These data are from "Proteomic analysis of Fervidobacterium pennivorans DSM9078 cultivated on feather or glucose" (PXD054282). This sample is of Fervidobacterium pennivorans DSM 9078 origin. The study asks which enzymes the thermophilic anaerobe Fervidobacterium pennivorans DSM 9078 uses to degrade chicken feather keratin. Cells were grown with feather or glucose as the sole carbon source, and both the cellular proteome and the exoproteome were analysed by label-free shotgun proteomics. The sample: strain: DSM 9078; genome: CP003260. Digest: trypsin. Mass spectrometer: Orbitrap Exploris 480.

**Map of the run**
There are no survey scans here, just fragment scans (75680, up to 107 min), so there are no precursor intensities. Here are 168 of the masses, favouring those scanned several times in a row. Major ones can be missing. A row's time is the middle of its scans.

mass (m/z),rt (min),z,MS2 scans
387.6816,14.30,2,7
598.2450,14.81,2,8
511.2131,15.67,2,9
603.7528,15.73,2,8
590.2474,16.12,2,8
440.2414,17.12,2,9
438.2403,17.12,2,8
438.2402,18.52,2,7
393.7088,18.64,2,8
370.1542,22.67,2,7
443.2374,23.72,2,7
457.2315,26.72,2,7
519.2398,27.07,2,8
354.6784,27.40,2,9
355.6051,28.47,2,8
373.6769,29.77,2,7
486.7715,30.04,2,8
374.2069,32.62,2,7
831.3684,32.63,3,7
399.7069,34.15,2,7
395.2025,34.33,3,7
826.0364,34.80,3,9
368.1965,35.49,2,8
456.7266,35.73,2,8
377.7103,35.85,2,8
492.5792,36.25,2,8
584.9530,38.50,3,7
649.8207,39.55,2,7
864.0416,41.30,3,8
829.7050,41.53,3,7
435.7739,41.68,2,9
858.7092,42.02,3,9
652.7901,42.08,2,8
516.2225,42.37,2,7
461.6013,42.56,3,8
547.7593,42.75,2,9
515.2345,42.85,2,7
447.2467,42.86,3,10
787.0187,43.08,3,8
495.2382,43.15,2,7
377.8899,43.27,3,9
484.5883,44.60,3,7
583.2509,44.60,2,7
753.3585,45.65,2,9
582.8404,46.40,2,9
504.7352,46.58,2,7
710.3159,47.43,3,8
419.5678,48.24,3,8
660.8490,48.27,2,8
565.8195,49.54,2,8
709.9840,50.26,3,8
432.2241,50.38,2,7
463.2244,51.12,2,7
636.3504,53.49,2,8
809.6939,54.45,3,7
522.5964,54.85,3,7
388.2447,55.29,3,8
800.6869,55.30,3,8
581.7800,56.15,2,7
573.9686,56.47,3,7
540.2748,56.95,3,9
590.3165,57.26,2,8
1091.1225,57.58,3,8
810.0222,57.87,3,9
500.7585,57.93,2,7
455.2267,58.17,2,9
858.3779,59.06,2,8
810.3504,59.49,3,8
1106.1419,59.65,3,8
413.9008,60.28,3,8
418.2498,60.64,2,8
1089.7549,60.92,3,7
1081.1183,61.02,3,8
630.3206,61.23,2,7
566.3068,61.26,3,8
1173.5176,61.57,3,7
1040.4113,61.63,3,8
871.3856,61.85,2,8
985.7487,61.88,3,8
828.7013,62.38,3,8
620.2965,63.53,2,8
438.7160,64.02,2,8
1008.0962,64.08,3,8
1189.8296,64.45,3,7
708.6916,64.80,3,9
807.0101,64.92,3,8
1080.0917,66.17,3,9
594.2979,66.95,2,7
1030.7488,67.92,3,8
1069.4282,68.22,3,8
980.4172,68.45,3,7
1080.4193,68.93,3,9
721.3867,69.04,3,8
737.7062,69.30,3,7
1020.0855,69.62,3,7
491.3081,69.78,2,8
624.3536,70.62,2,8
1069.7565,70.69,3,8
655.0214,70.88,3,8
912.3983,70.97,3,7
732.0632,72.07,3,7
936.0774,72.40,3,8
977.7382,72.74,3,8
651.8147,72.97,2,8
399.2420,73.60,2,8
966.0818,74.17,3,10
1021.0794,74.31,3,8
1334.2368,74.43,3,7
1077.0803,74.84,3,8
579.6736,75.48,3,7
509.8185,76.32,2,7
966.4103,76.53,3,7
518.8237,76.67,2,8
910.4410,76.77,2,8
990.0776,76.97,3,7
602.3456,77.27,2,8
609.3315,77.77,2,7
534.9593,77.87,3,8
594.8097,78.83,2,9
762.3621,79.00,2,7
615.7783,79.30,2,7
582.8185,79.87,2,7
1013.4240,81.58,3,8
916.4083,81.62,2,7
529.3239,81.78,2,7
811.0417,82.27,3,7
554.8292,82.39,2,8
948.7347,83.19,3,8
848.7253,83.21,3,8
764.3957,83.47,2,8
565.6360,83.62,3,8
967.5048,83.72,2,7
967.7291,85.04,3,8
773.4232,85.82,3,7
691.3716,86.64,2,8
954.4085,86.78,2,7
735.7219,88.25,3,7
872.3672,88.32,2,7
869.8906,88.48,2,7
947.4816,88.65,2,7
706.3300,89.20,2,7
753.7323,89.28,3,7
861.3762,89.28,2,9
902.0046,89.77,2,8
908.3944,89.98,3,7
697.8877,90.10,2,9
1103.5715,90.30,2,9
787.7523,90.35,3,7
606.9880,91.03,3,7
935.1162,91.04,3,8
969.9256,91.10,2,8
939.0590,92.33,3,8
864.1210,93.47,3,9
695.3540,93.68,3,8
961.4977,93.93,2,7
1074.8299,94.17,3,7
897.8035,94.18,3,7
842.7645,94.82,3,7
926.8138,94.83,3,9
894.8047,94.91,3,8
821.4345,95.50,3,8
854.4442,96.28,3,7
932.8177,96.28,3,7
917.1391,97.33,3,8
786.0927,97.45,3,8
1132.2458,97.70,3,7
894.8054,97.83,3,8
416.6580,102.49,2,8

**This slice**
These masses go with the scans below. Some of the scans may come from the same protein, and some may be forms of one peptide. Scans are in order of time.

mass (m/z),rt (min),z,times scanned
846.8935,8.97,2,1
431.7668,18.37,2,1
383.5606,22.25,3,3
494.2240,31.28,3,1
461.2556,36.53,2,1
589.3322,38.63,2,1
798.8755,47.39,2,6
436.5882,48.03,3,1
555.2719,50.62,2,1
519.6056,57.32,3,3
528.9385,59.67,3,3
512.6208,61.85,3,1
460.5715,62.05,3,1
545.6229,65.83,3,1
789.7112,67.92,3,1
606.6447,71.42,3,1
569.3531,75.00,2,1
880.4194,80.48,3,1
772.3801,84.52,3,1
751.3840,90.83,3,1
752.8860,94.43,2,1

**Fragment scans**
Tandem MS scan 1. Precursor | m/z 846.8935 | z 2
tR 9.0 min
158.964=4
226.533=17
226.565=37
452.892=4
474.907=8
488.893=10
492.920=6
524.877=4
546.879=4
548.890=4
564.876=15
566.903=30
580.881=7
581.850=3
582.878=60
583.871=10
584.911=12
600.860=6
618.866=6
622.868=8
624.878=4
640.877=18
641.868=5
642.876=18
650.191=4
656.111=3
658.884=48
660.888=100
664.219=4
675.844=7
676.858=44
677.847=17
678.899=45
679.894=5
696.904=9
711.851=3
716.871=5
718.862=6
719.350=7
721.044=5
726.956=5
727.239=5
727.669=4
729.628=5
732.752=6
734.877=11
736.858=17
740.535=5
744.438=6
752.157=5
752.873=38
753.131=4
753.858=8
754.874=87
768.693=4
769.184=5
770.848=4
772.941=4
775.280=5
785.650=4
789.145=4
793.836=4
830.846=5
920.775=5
Matched peaks: no assignments
Assignment: not identified

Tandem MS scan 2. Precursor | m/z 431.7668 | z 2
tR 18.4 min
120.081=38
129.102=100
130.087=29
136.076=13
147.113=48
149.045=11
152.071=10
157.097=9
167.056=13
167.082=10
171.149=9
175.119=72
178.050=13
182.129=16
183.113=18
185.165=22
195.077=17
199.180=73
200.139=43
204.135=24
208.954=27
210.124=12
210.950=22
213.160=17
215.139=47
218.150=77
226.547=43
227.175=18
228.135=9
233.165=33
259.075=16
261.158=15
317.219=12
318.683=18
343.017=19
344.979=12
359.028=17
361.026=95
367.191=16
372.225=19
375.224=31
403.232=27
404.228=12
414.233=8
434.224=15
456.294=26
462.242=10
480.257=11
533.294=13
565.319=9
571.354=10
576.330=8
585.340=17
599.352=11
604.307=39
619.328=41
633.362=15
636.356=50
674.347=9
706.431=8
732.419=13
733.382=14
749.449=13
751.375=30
Matched peaks: y1 +R at 175.12, y4 +AYR at 565.32, y5 +A at 636.36, y5++ at 318.68, y6 +I at 749.45, y6++ at 375.22, b2 +II at 227.18, y5-NH3 at 619.33, y6-NH3 at 732.42, a2 at 199.18, int. AAYR at 462.24, imm. Y at 136.08
Assignment: IIAAYRR - 85% / something unlisted - 15%
From: NADH:ubiquinone oxidoreductase 24 kD subunit (Ferpe_1121, H9UCH9)

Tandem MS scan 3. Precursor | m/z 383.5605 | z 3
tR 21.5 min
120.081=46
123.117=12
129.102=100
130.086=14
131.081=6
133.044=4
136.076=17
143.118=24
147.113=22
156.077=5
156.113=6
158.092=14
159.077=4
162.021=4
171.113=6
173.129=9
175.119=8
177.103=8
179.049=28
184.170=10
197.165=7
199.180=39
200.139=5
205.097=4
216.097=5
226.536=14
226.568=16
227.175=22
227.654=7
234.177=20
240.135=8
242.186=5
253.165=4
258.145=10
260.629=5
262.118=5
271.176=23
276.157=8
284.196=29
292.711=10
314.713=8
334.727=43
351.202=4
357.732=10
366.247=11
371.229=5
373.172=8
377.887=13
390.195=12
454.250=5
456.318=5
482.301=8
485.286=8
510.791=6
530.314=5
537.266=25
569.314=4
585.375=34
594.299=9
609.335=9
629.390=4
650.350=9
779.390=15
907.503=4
Matched peaks: y1 +K at 147.11, y2 +E at 276.16, y3 +N at 390.20, y4 +F at 537.27, y5 +I at 650.35, y6 +E at 779.39, y7 +K at 907.50, y7++ at 454.25, y8++ +L at 510.79, b2 +KL at 242.19, y1-H2O at 129.10, y1-NH3 at 130.09, y2-H2O at 258.15, y3-NH3 at 373.17, b4-NH3 at 482.30, p-NH3+++ at 377.89, int. LKE at 371.23, imm. F at 120.08
Assignment: KLKEIFNEK - 99%
From: tRNA(Ile)-lysidine synthase (tilS, H9UAJ6)

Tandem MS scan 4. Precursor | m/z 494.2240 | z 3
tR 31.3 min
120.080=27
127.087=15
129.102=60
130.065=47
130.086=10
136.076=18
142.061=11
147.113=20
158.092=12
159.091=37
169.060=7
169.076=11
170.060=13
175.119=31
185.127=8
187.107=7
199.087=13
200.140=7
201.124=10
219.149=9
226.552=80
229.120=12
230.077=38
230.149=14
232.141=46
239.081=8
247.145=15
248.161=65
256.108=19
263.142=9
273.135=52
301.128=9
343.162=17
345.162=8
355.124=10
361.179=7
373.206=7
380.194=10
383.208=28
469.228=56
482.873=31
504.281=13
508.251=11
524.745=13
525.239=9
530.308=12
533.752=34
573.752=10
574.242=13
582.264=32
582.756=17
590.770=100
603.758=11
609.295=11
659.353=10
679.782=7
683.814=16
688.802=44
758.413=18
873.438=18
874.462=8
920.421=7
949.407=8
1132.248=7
Matched peaks: y1 +R at 175.12, y2 +G at 232.14, y3 +E at 361.18, y4 +F at 508.25, y5 +T at 609.30, y6++ +R at 383.21, y8++ +GD at 469.23, y9++ +E at 533.75, y10++ +N at 590.77, y11++ +W at 683.81, b2 +NW at 301.13, y1-NH3 at 158.09, y8-NH3 at 920.42, y9-H2O++ at 524.75, y9-NH3++ at 525.24, y10-NH3++ at 582.26, a2 at 273.14, imm. F at 120.08, imm. W at 159.09
Assignment: NWNEGDRTFEGR - 99%
From: tRNA(Ile)-lysidine synthase (tilS, H9UAJ6)

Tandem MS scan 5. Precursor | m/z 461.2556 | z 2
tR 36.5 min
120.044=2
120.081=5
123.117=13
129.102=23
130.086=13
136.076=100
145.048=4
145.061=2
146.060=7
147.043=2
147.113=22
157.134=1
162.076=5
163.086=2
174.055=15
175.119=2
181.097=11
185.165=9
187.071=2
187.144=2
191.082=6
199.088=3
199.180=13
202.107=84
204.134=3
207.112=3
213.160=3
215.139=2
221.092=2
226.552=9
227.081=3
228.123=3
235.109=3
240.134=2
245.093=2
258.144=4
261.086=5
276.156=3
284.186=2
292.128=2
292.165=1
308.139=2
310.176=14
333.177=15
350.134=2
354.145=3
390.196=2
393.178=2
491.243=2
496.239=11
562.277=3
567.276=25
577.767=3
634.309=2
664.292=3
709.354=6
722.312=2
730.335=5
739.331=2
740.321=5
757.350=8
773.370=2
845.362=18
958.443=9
Matched peaks: y1 +K at 147.11, y2 +G at 204.13, y4 +AD at 390.20, y5 +T at 491.24, y6 +A at 562.28, y7 +F at 709.35, b2 +IV at 213.16, y1-H2O at 129.10, y1-NH3 at 130.09, a2 at 185.17, imm. F at 120.08
Assignment: IVFATADGK - 90%
From: Glycoside hydrolase family 13 (Ferpe_1722, H9UE35)

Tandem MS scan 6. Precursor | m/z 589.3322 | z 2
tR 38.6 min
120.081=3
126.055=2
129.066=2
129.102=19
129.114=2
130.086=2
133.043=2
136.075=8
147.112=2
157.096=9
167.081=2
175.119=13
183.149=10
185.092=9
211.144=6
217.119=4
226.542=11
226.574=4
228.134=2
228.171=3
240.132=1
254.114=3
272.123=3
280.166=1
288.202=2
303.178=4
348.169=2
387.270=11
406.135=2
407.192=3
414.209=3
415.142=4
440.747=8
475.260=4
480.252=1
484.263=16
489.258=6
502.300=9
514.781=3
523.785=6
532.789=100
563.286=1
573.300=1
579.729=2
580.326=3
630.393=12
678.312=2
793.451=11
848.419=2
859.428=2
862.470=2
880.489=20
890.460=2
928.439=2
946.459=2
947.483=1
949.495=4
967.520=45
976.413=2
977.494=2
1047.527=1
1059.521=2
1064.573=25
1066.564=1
Matched peaks: no assignments
Assignment: no peptide assigned

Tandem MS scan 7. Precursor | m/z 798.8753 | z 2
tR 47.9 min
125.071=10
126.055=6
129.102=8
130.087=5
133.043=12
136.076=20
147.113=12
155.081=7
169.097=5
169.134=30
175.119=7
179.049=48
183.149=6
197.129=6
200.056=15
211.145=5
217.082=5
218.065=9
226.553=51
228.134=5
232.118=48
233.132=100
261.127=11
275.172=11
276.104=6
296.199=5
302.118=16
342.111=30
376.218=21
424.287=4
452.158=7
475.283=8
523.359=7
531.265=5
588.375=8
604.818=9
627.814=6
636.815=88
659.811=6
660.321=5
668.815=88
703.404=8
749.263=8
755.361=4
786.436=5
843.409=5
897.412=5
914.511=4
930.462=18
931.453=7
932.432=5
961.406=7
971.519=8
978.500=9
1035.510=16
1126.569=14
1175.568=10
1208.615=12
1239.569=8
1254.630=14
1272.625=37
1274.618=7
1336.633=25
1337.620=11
Matched peaks: no assignments
Assignment: not identified

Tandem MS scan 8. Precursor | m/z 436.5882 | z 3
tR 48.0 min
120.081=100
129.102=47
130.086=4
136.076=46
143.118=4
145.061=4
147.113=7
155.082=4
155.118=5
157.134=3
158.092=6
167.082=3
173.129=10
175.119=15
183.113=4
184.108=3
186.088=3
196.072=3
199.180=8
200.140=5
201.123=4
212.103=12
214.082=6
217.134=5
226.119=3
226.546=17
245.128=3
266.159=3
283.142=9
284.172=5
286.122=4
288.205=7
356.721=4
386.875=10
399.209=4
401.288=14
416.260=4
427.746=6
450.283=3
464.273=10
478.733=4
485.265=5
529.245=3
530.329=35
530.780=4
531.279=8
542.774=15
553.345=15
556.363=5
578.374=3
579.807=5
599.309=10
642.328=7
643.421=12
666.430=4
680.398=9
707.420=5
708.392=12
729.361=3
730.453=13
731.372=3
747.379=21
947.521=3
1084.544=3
Matched peaks: y1 +K at 147.11, y2 +H at 284.17, y5 +GVL at 553.35, y6 +I at 666.43, b5 at 529.25, b6 +L at 642.33, y1-H2O at 129.10, y1-NH3 at 130.09, y2-H2O at 266.16, b2-H2O at 226.12
Assignment: DKPGMLIGVLHK - 90%
From: NADH:ubiquinone oxidoreductase 24 kD subunit (Ferpe_1121, H9UCH9)
Probably co-isolated: LLDDFEKFRK (3+), giving y3 at 450.28, y4 at 578.37, y5 at 707.42, y8 at 1084.54

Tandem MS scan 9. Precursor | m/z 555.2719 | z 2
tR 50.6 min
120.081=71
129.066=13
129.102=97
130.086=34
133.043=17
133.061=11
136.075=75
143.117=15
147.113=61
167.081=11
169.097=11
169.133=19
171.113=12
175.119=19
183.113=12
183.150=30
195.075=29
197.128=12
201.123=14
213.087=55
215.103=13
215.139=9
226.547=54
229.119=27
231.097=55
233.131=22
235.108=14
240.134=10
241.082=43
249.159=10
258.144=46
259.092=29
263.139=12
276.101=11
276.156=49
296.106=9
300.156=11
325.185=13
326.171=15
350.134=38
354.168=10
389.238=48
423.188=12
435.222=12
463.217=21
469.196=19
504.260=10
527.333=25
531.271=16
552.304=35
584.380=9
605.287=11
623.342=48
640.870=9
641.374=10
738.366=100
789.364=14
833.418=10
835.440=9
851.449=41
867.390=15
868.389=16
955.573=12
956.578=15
Matched peaks: y1 +K at 147.11, y2 +E at 276.16, y3 +I at 389.24, y4 +Y at 552.30, y5 +A at 623.34, y6 +D at 738.37, y7 +L at 851.45, b2 +EE at 259.09, y1-H2O at 129.10, y1-NH3 at 130.09, y2-H2O at 258.14, b2-H2O at 241.08, b3-H2O at 354.17, b4-H2O at 469.20, a2 at 231.10, int. LD-CO at 201.12, int. LD at 229.12, int. AY at 235.11, int. LDA at 300.16, int. DAY at 350.13, int. LDAY at 463.22, imm. Y at 136.08
Assignment: EELDAYIEK - 99%
From: NADH:ubiquinone oxidoreductase 24 kD subunit (Ferpe_1121, H9UCH9)

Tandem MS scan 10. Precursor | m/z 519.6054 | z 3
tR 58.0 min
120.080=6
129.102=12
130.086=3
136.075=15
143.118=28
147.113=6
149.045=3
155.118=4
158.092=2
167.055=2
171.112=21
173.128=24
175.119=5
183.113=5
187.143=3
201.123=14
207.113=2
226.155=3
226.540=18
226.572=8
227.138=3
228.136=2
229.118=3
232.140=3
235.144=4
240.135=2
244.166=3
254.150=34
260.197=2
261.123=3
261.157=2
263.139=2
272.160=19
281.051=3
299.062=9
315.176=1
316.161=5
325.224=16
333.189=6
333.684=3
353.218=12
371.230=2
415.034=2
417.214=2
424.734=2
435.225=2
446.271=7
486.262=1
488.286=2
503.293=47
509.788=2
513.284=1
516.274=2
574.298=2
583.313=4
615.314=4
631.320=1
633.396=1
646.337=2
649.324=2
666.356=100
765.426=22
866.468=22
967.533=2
Matched peaks: no assignments
Assignment: none found
Seems to contain ions of: GLTVYGITGR (2+), giving b2 at 171.11, y1 at 175.12, y2 at 232.14, b3 at 272.16, y3 at 333.19, b4 at 371.23, y4 at 446.27, y5 at 503.29, y6 at 666.36, y7 at 765.43, y8 at 866.47

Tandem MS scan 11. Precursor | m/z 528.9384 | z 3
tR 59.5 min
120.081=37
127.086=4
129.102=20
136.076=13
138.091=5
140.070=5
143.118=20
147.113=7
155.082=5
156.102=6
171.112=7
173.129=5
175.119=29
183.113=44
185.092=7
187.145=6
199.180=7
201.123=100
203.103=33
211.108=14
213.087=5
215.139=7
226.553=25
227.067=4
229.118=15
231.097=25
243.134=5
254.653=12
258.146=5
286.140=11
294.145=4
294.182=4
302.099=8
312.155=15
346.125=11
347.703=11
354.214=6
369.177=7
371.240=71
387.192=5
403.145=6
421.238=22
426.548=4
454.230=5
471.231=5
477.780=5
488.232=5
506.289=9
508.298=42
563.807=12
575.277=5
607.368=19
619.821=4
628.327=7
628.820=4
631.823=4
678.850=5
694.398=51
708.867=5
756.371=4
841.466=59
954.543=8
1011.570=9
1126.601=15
Matched peaks: y1 +R at 175.12, y3 +PV at 371.24, y4 +H at 508.30, y4++ at 254.65, y5 +V at 607.37, y6 +S at 694.40, y6++ at 347.70, y7 +F at 841.47, y7++ at 421.24, y8 +L at 954.54, y8++ at 477.78, y9 +G at 1011.57, y9++ at 506.29, y10 +D at 1126.60, y10++ at 563.81, y11++ +E at 628.33, y12++ +T at 678.85, b2 +EV at 229.12, y3-NH3 at 354.21, b2-H2O at 211.11, b3-H2O at 312.16, a2 at 201.12, int. GL-CO at 143.12, int. GL at 171.11, int. TE-CO at 203.10, int. TE-H2O at 213.09, int. TE at 231.10, int. DGL at 286.14, int. EDG at 302.10, int. TED at 346.13, int. TEDG at 403.15, int. FSVH at 471.23, imm. F at 120.08
Assignment: EVTEDGLFSVHPVR - 99%
From: NADH:ubiquinone oxidoreductase 24 kD subunit (Ferpe_1121, H9UCH9)

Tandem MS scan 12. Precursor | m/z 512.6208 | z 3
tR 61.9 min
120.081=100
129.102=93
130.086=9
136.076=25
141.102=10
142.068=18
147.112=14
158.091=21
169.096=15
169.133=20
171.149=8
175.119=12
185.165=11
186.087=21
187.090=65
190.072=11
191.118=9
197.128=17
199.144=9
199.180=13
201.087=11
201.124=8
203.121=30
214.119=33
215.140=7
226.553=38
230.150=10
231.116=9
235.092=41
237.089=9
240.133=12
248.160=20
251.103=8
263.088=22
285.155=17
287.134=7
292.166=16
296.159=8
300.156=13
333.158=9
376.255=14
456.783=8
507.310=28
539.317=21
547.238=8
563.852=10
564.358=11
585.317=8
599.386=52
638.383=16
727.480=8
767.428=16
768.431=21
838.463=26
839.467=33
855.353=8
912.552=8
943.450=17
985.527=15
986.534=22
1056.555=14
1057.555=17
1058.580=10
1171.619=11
Matched peaks: y1 +K at 147.11, y8 at 943.45, y10++ +LI at 585.32, b2 +AP at 169.10, y1-H2O at 129.10, y1-NH3 at 130.09, a2 at 141.10, imm. F at 120.08, imm. Y at 136.08
Assignment: APVVLIGEKDFYGK - 70% / something unlisted - 30%
From: NADH:ubiquinone oxidoreductase 24 kD subunit (Ferpe_1121, H9UCH9), if the peptide is right

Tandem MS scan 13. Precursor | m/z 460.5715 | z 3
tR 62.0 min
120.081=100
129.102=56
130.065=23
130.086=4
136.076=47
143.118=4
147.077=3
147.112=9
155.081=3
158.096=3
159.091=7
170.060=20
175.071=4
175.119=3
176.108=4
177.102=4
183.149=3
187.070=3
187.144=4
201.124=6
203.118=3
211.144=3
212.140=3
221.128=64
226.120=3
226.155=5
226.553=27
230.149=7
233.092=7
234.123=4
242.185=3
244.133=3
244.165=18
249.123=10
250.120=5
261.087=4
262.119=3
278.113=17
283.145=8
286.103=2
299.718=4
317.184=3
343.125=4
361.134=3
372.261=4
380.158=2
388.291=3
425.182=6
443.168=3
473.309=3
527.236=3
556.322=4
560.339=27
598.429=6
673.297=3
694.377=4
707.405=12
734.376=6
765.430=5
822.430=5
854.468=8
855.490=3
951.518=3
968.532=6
Matched peaks: y1 +K at 147.11, y2 +P at 244.17, y3 +K at 372.26, y4 +T at 473.31, y5 +S at 560.34, y6 +F at 707.41, y7 +F at 854.47, y8 +N at 968.53, b2 +TF at 249.12, b5 +YNF at 673.30, y1-H2O at 129.10, y1-NH3 at 130.09, y2-H2O at 226.16, a2 at 221.13, int. TK-H2O at 212.14, int. TK at 230.15, int. NF-CO at 234.12, int. YN-CO at 250.12, int. NF at 262.12, int. YN at 278.11, int. STK at 317.18, int. FYN at 425.18, imm. F at 120.08, imm. Y at 136.08
Assignment: TFYNFFSTKPK - 99%
From: NADH:ubiquinone oxidoreductase 24 kD subunit (Ferpe_1121, H9UCH9)

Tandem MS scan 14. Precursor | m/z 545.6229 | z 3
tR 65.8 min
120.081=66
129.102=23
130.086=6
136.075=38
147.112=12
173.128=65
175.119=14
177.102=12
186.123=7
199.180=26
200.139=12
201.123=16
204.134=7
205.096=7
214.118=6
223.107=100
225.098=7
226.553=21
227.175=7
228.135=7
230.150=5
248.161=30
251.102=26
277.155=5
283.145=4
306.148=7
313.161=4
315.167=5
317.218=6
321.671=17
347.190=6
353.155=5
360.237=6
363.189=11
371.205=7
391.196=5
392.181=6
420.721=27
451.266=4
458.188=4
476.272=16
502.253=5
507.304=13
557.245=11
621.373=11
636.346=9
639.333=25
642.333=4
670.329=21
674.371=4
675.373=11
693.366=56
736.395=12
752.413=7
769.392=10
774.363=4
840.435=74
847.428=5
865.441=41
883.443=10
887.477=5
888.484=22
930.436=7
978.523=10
Matched peaks: y1 +K at 147.11, y2 +T at 248.16, y3 +D at 363.19, y4 +L at 476.27, y5 +Y at 639.33, y6 +I at 752.41, b2 +GF at 205.10, b5 +SHQ at 557.25, b6 +L at 670.33, b7 +V at 769.39, b8 +N at 883.44, y1-H2O at 129.10, y1-NH3 at 130.09, y2-H2O at 230.15, b8-H2O at 865.44, b9-H2O at 978.52, a2 at 177.10, a6 at 642.33, int. SHQ at 353.16, int. NIY at 391.20, int. YLD at 392.18, imm. F at 120.08, imm. Y at 136.08
Assignment: GFSHQLVNIYLDTK - 99%
From: Glycoside hydrolase family 13 (Ferpe_1722, H9UE35)
Probably co-isolated: SINVDEIIGK (2+), giving b2 at 201.12, y2 at 204.13, b3 at 315.17, y3 at 317.22, y6 at 674.37, y8 at 887.48

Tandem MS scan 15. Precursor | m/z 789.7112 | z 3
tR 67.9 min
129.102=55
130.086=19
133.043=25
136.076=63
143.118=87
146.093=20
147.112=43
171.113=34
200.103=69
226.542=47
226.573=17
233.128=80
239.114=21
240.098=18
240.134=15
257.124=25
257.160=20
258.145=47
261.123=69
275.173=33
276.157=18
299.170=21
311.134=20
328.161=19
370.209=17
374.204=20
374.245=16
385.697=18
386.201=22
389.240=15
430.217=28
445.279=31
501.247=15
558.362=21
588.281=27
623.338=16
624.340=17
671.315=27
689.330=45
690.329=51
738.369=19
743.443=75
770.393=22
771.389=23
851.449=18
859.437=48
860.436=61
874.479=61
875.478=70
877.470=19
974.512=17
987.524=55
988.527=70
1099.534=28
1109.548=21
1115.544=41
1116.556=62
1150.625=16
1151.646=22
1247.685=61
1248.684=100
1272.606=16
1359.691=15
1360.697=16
Compared with scan 9, this peptide measures about 1257.58 Da heavier. The peaks in common include that scan's y1, y2, y3, y5, y6 and y7.
Matched peaks: y1 +K at 147.11, y2 +E at 276.16, y3 +I at 389.24, y5 +AY at 623.34, y6 +D at 738.37, y7 +L at 851.45, y9 +EE at 1109.55, y10 +Y at 1272.61, b2 +AV at 171.11, y1-H2O at 129.10, y1-NH3 at 130.09, y2-H2O at 258.15, a2 at 143.12, imm. C(cam) at 133.04, imm. Y at 136.08
Assignment: AVC(cam)EQHKELYEELDAYIEK - 99%
From: NADH:ubiquinone oxidoreductase 24 kD subunit (Ferpe_1121, H9UCH9)

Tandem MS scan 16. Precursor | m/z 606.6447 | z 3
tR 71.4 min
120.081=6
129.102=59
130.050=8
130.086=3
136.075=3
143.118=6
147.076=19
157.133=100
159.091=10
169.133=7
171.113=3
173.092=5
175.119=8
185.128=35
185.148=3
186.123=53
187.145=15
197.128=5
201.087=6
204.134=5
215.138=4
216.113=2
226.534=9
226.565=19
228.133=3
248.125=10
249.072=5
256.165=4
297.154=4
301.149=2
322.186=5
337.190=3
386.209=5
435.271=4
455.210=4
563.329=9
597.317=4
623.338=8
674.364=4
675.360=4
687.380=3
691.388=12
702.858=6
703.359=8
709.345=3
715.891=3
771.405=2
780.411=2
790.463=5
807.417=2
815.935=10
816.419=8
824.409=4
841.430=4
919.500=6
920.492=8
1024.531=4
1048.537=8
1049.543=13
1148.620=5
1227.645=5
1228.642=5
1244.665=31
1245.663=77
Matched peaks: y2 +GK at 204.13, y7 at 709.35, y13++ at 702.86, y15++ +GW at 824.41, b2 +VA at 171.11, b3 +G at 228.13, y1-H2O at 129.10, y1-NH3 at 130.09, y2-H2O at 186.12, y3-H2O at 301.15, a2 at 143.12, imm. F at 120.08, imm. W at 159.09, y13++ 13C at 703.36
Assignment: VAGWPDDRIVFATADGK - 90%
From: Glycoside hydrolase family 13 (Ferpe_1722, H9UE35)
Probably co-isolated: AIAEGKPVEEVQQLFR (3+), giving y1 at 175.12, b2 at 185.13, b3 at 256.17, y2 at 322.19, y3 at 435.27, y4 at 563.33, y5 at 691.39, y7 at 919.50, b10 at 1024.53, y8 at 1048.54, y10 at 1244.67

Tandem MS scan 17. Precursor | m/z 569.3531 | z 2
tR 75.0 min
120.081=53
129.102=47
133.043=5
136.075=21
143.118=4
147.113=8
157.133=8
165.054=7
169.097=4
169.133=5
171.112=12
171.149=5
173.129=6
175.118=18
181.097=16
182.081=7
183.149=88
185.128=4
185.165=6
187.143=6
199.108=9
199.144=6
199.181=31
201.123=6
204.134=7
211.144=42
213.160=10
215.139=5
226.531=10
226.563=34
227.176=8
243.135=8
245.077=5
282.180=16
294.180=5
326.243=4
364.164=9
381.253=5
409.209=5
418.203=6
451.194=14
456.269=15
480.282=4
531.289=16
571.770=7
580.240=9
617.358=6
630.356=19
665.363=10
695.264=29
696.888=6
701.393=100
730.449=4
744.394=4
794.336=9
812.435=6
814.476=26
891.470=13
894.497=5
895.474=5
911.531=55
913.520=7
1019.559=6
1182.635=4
Matched peaks: y1 +R at 175.12, y3 +NE at 418.20, y4 +L at 531.29, y5 +V at 630.36, y6 +A at 701.39, y7 +I at 814.48, y8 +P at 911.53, y8++ at 456.27, b2 +LI at 227.18, y8-NH3 at 894.50, a2 at 199.18, int. PIA at 282.18
Assignment: LIPIAVLNER - 99%
From: tRNA(Ile)-lysidine synthase (tilS, H9UAJ6)

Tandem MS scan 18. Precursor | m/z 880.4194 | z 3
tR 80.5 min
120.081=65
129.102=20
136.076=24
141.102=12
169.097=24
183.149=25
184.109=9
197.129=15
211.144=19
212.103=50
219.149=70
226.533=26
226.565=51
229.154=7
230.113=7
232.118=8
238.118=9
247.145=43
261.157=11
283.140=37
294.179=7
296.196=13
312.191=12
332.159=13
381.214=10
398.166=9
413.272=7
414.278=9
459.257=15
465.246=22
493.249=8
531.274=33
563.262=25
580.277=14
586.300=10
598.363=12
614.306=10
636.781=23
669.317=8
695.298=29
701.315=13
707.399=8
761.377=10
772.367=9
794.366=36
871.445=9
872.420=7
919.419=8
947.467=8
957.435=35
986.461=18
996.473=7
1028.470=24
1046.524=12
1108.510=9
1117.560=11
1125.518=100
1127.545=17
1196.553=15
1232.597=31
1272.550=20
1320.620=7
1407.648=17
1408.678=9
Matched peaks: y3 +GGK at 261.16, y5 +GF at 465.25, y6 +D at 580.28, y7 +D at 695.30, y8 +V at 794.37, y9 +Y at 957.44, y10 +A at 1028.47, y11 +P at 1125.52, y11++ at 563.26, y12 +A at 1196.55, y14 +PN at 1407.65, b2 +FV at 247.15, b7 at 761.38, b8 +W at 947.47, b9 +V at 1046.52, b10 +A at 1117.56, b11 +D at 1232.60, y1-H2O at 129.10, y11-NH3 at 1108.51, a2 at 219.15, int. AP-CO at 141.10, int. AP at 169.10, int. PN-CO at 184.11, int. PN at 212.10, int. PNA at 283.14, int. PAY at 332.16, int. ADPN at 398.17, imm. F at 120.08, imm. Y at 136.08
Assignment: FVVDGKDWVADPNAPAYVDDGFGGK - 99%
From: Glycoside hydrolase family 13 (Ferpe_1722, H9UE35)

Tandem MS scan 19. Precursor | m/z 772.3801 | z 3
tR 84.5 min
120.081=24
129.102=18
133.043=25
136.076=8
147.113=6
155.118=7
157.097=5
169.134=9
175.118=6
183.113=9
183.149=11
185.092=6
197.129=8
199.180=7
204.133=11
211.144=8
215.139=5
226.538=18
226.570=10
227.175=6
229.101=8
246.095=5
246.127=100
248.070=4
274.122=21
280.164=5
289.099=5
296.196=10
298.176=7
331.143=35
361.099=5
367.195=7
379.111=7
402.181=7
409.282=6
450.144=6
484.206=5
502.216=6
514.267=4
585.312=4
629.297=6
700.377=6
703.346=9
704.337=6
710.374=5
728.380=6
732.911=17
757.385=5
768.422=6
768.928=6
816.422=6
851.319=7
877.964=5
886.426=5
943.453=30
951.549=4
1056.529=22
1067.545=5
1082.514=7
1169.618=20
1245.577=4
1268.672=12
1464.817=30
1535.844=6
Matched peaks: y1 +K at 147.11, y2 +G at 204.13, y3 +Y at 367.20, y4 +F at 514.27, y5 +D at 629.30, y6 +K at 757.39, y7 +E at 886.43, y8 +G at 943.45, y9 +I at 1056.53, y10 +L at 1169.62, y10++ at 585.31, y11 +V at 1268.67, y13 +PV at 1464.82, y13++ at 732.91, y14 +A at 1535.84, y14++ at 768.42, b2 +C(cam)L at 274.12, b3 +G at 331.14, b4 +A at 402.18, b8 at 851.32, y1-H2O at 129.10, a1 at 133.04, a2 at 246.13, int. PV-CO at 169.13, int. PV at 197.13, int. LI-CO at 199.18, int. LI at 227.18, int. C(cam)S at 248.07, int. PVV at 296.20, int. C(cam)SM-H2O at 361.10, int. C(cam)SM at 379.11, int. PVVL at 409.28, int. AC(cam)SM at 450.14, imm. F at 120.08, imm. Y at 136.08, y14++ 13C at 768.93
Assignment: C(cam)LGAC(cam)SMAPVVLIGEKDFYGK - 99%
From: NADH:ubiquinone oxidoreductase 24 kD subunit (Ferpe_1121, H9UCH9)

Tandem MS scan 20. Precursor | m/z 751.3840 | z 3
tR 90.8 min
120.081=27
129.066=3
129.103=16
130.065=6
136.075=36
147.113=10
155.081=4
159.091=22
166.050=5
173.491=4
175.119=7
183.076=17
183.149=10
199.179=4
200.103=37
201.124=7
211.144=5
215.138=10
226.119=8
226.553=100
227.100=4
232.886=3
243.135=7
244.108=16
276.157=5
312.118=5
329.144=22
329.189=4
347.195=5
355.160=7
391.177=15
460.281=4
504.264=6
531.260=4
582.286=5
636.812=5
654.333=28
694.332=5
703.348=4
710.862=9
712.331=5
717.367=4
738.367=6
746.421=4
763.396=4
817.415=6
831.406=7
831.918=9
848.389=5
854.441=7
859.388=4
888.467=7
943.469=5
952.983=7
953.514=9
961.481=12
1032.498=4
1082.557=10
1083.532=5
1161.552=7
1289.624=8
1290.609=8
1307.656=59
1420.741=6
Matched peaks: y1 +K at 147.11, y2 +E at 276.16, y3 +A at 347.20, y4 +I at 460.28, y7 +QEH at 854.44, y8 +V at 953.51, y9 +E at 1082.56, y11 +PQ at 1307.66, y11++ at 654.33, y12 +L at 1420.74, y12++ at 710.86, b2 +AQ at 200.10, b3 +E at 329.14, y1-H2O at 129.10, y11-H2O at 1289.62, y11-NH3 at 1290.61, b2-NH3 at 183.08, b3-NH3 at 312.12, int. LP-CO at 183.15, int. LP at 211.14, int. EL-CO at 215.14, int. PQ at 226.12, int. EL at 243.14, int. GW at 244.11, int. PQE at 355.16, int. FGW at 391.18, int. LFGW at 504.26, int. PQEVQ at 582.29, imm. F at 120.08, imm. W at 159.09
Assignment: AQELFGWLPQEVQEHIAEK - 99%
From: NADH:ubiquinone oxidoreductase 24 kD subunit (Ferpe_1121, H9UCH9)

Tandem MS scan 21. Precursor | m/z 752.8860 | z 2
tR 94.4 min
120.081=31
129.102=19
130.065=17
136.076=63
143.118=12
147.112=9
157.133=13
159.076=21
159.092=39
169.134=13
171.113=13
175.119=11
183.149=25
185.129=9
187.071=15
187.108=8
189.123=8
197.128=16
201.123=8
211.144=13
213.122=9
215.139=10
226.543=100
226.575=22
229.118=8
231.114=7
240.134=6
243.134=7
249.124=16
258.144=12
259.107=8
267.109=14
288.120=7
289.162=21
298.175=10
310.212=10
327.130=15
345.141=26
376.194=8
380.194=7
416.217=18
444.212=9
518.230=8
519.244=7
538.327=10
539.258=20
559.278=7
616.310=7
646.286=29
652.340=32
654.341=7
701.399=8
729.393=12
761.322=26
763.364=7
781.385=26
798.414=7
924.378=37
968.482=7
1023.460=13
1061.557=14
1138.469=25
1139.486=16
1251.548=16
Matched peaks: no assignments
Assignment: unassigned
Seems to contain ions of: EFEGMTPVLIDVYDQNDNR (3+), giving y1 at 175.12, y2 at 289.16, y4 at 518.23, y5 at 646.29, y6 at 761.32, y7 at 924.38, y9 at 1138.47

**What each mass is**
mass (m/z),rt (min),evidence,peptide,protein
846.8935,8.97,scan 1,not assigned,-
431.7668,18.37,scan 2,IIAAYRR,NADH:ubiquinone oxidoreductase 24 kD subunit (H9UCH9)
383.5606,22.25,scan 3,KLKEIFNEK,tilS
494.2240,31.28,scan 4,NWNEGDRTFEGR,tilS
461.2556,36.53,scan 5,IVFATADGK,Glycoside hydrolase family 13 (H9UE35)
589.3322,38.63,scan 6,not assigned,-
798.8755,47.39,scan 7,not assigned,-
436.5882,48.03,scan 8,DKPGMLIGVLHK,NADH:ubiquinone oxidoreductase 24 kD subunit (H9UCH9)
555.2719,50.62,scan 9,EELDAYIEK,NADH:ubiquinone oxidoreductase 24 kD subunit (H9UCH9)
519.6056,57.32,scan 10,not assigned,-
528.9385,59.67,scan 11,EVTEDGLFSVHPVR,NADH:ubiquinone oxidoreductase 24 kD subunit (H9UCH9)
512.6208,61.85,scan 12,APVVLIGEKDFYGK (uncertain),"NADH:ubiquinone oxidoreductase 24 kD subunit (H9UCH9), if the peptide is right"
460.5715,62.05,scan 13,TFYNFFSTKPK,NADH:ubiquinone oxidoreductase 24 kD subunit (H9UCH9)
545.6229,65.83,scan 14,GFSHQLVNIYLDTK,Glycoside hydrolase family 13 (H9UE35)
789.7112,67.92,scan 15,AVC(cam)EQHKELYEELDAYIEK,NADH:ubiquinone oxidoreductase 24 kD subunit (H9UCH9)
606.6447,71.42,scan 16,VAGWPDDRIVFATADGK,Glycoside hydrolase family 13 (H9UE35)
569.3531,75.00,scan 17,LIPIAVLNER,tilS
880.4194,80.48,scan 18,FVVDGKDWVADPNAPAYVDDGFGGK,Glycoside hydrolase family 13 (H9UE35)
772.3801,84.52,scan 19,C(cam)LGAC(cam)SMAPVVLIGEKDFYGK,NADH:ubiquinone oxidoreductase 24 kD subunit (H9UCH9)
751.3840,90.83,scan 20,AQELFGWLPQEVQEHIAEK,NADH:ubiquinone oxidoreductase 24 kD subunit (H9UCH9)
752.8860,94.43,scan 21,not assigned,-

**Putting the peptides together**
- Scans 2, 8, 9, 11, 13, 15, 19 and 20: 8 peptides of NADH:ubiquinone oxidoreductase 24 kD subunit (Ferpe_1121, H9UCH9). These scans cover residues 2-20, 23-53, 66-76, 111-145 and 154-160 of its 164 residues. Scan 12 may belong here too.
- Scans 3, 4 and 17: 3 peptides of tRNA(Ile)-lysidine synthase (tilS, H9UAJ6). These scans cover residues 383-403 and 412-421 of its 451 residues.
- Scans 5, 14, 16 and 18: 4 peptides of Glycoside hydrolase family 13 (Ferpe_1722, H9UE35). These scans cover residues 199-223, 500-513 and 539-555 of its 663 residues.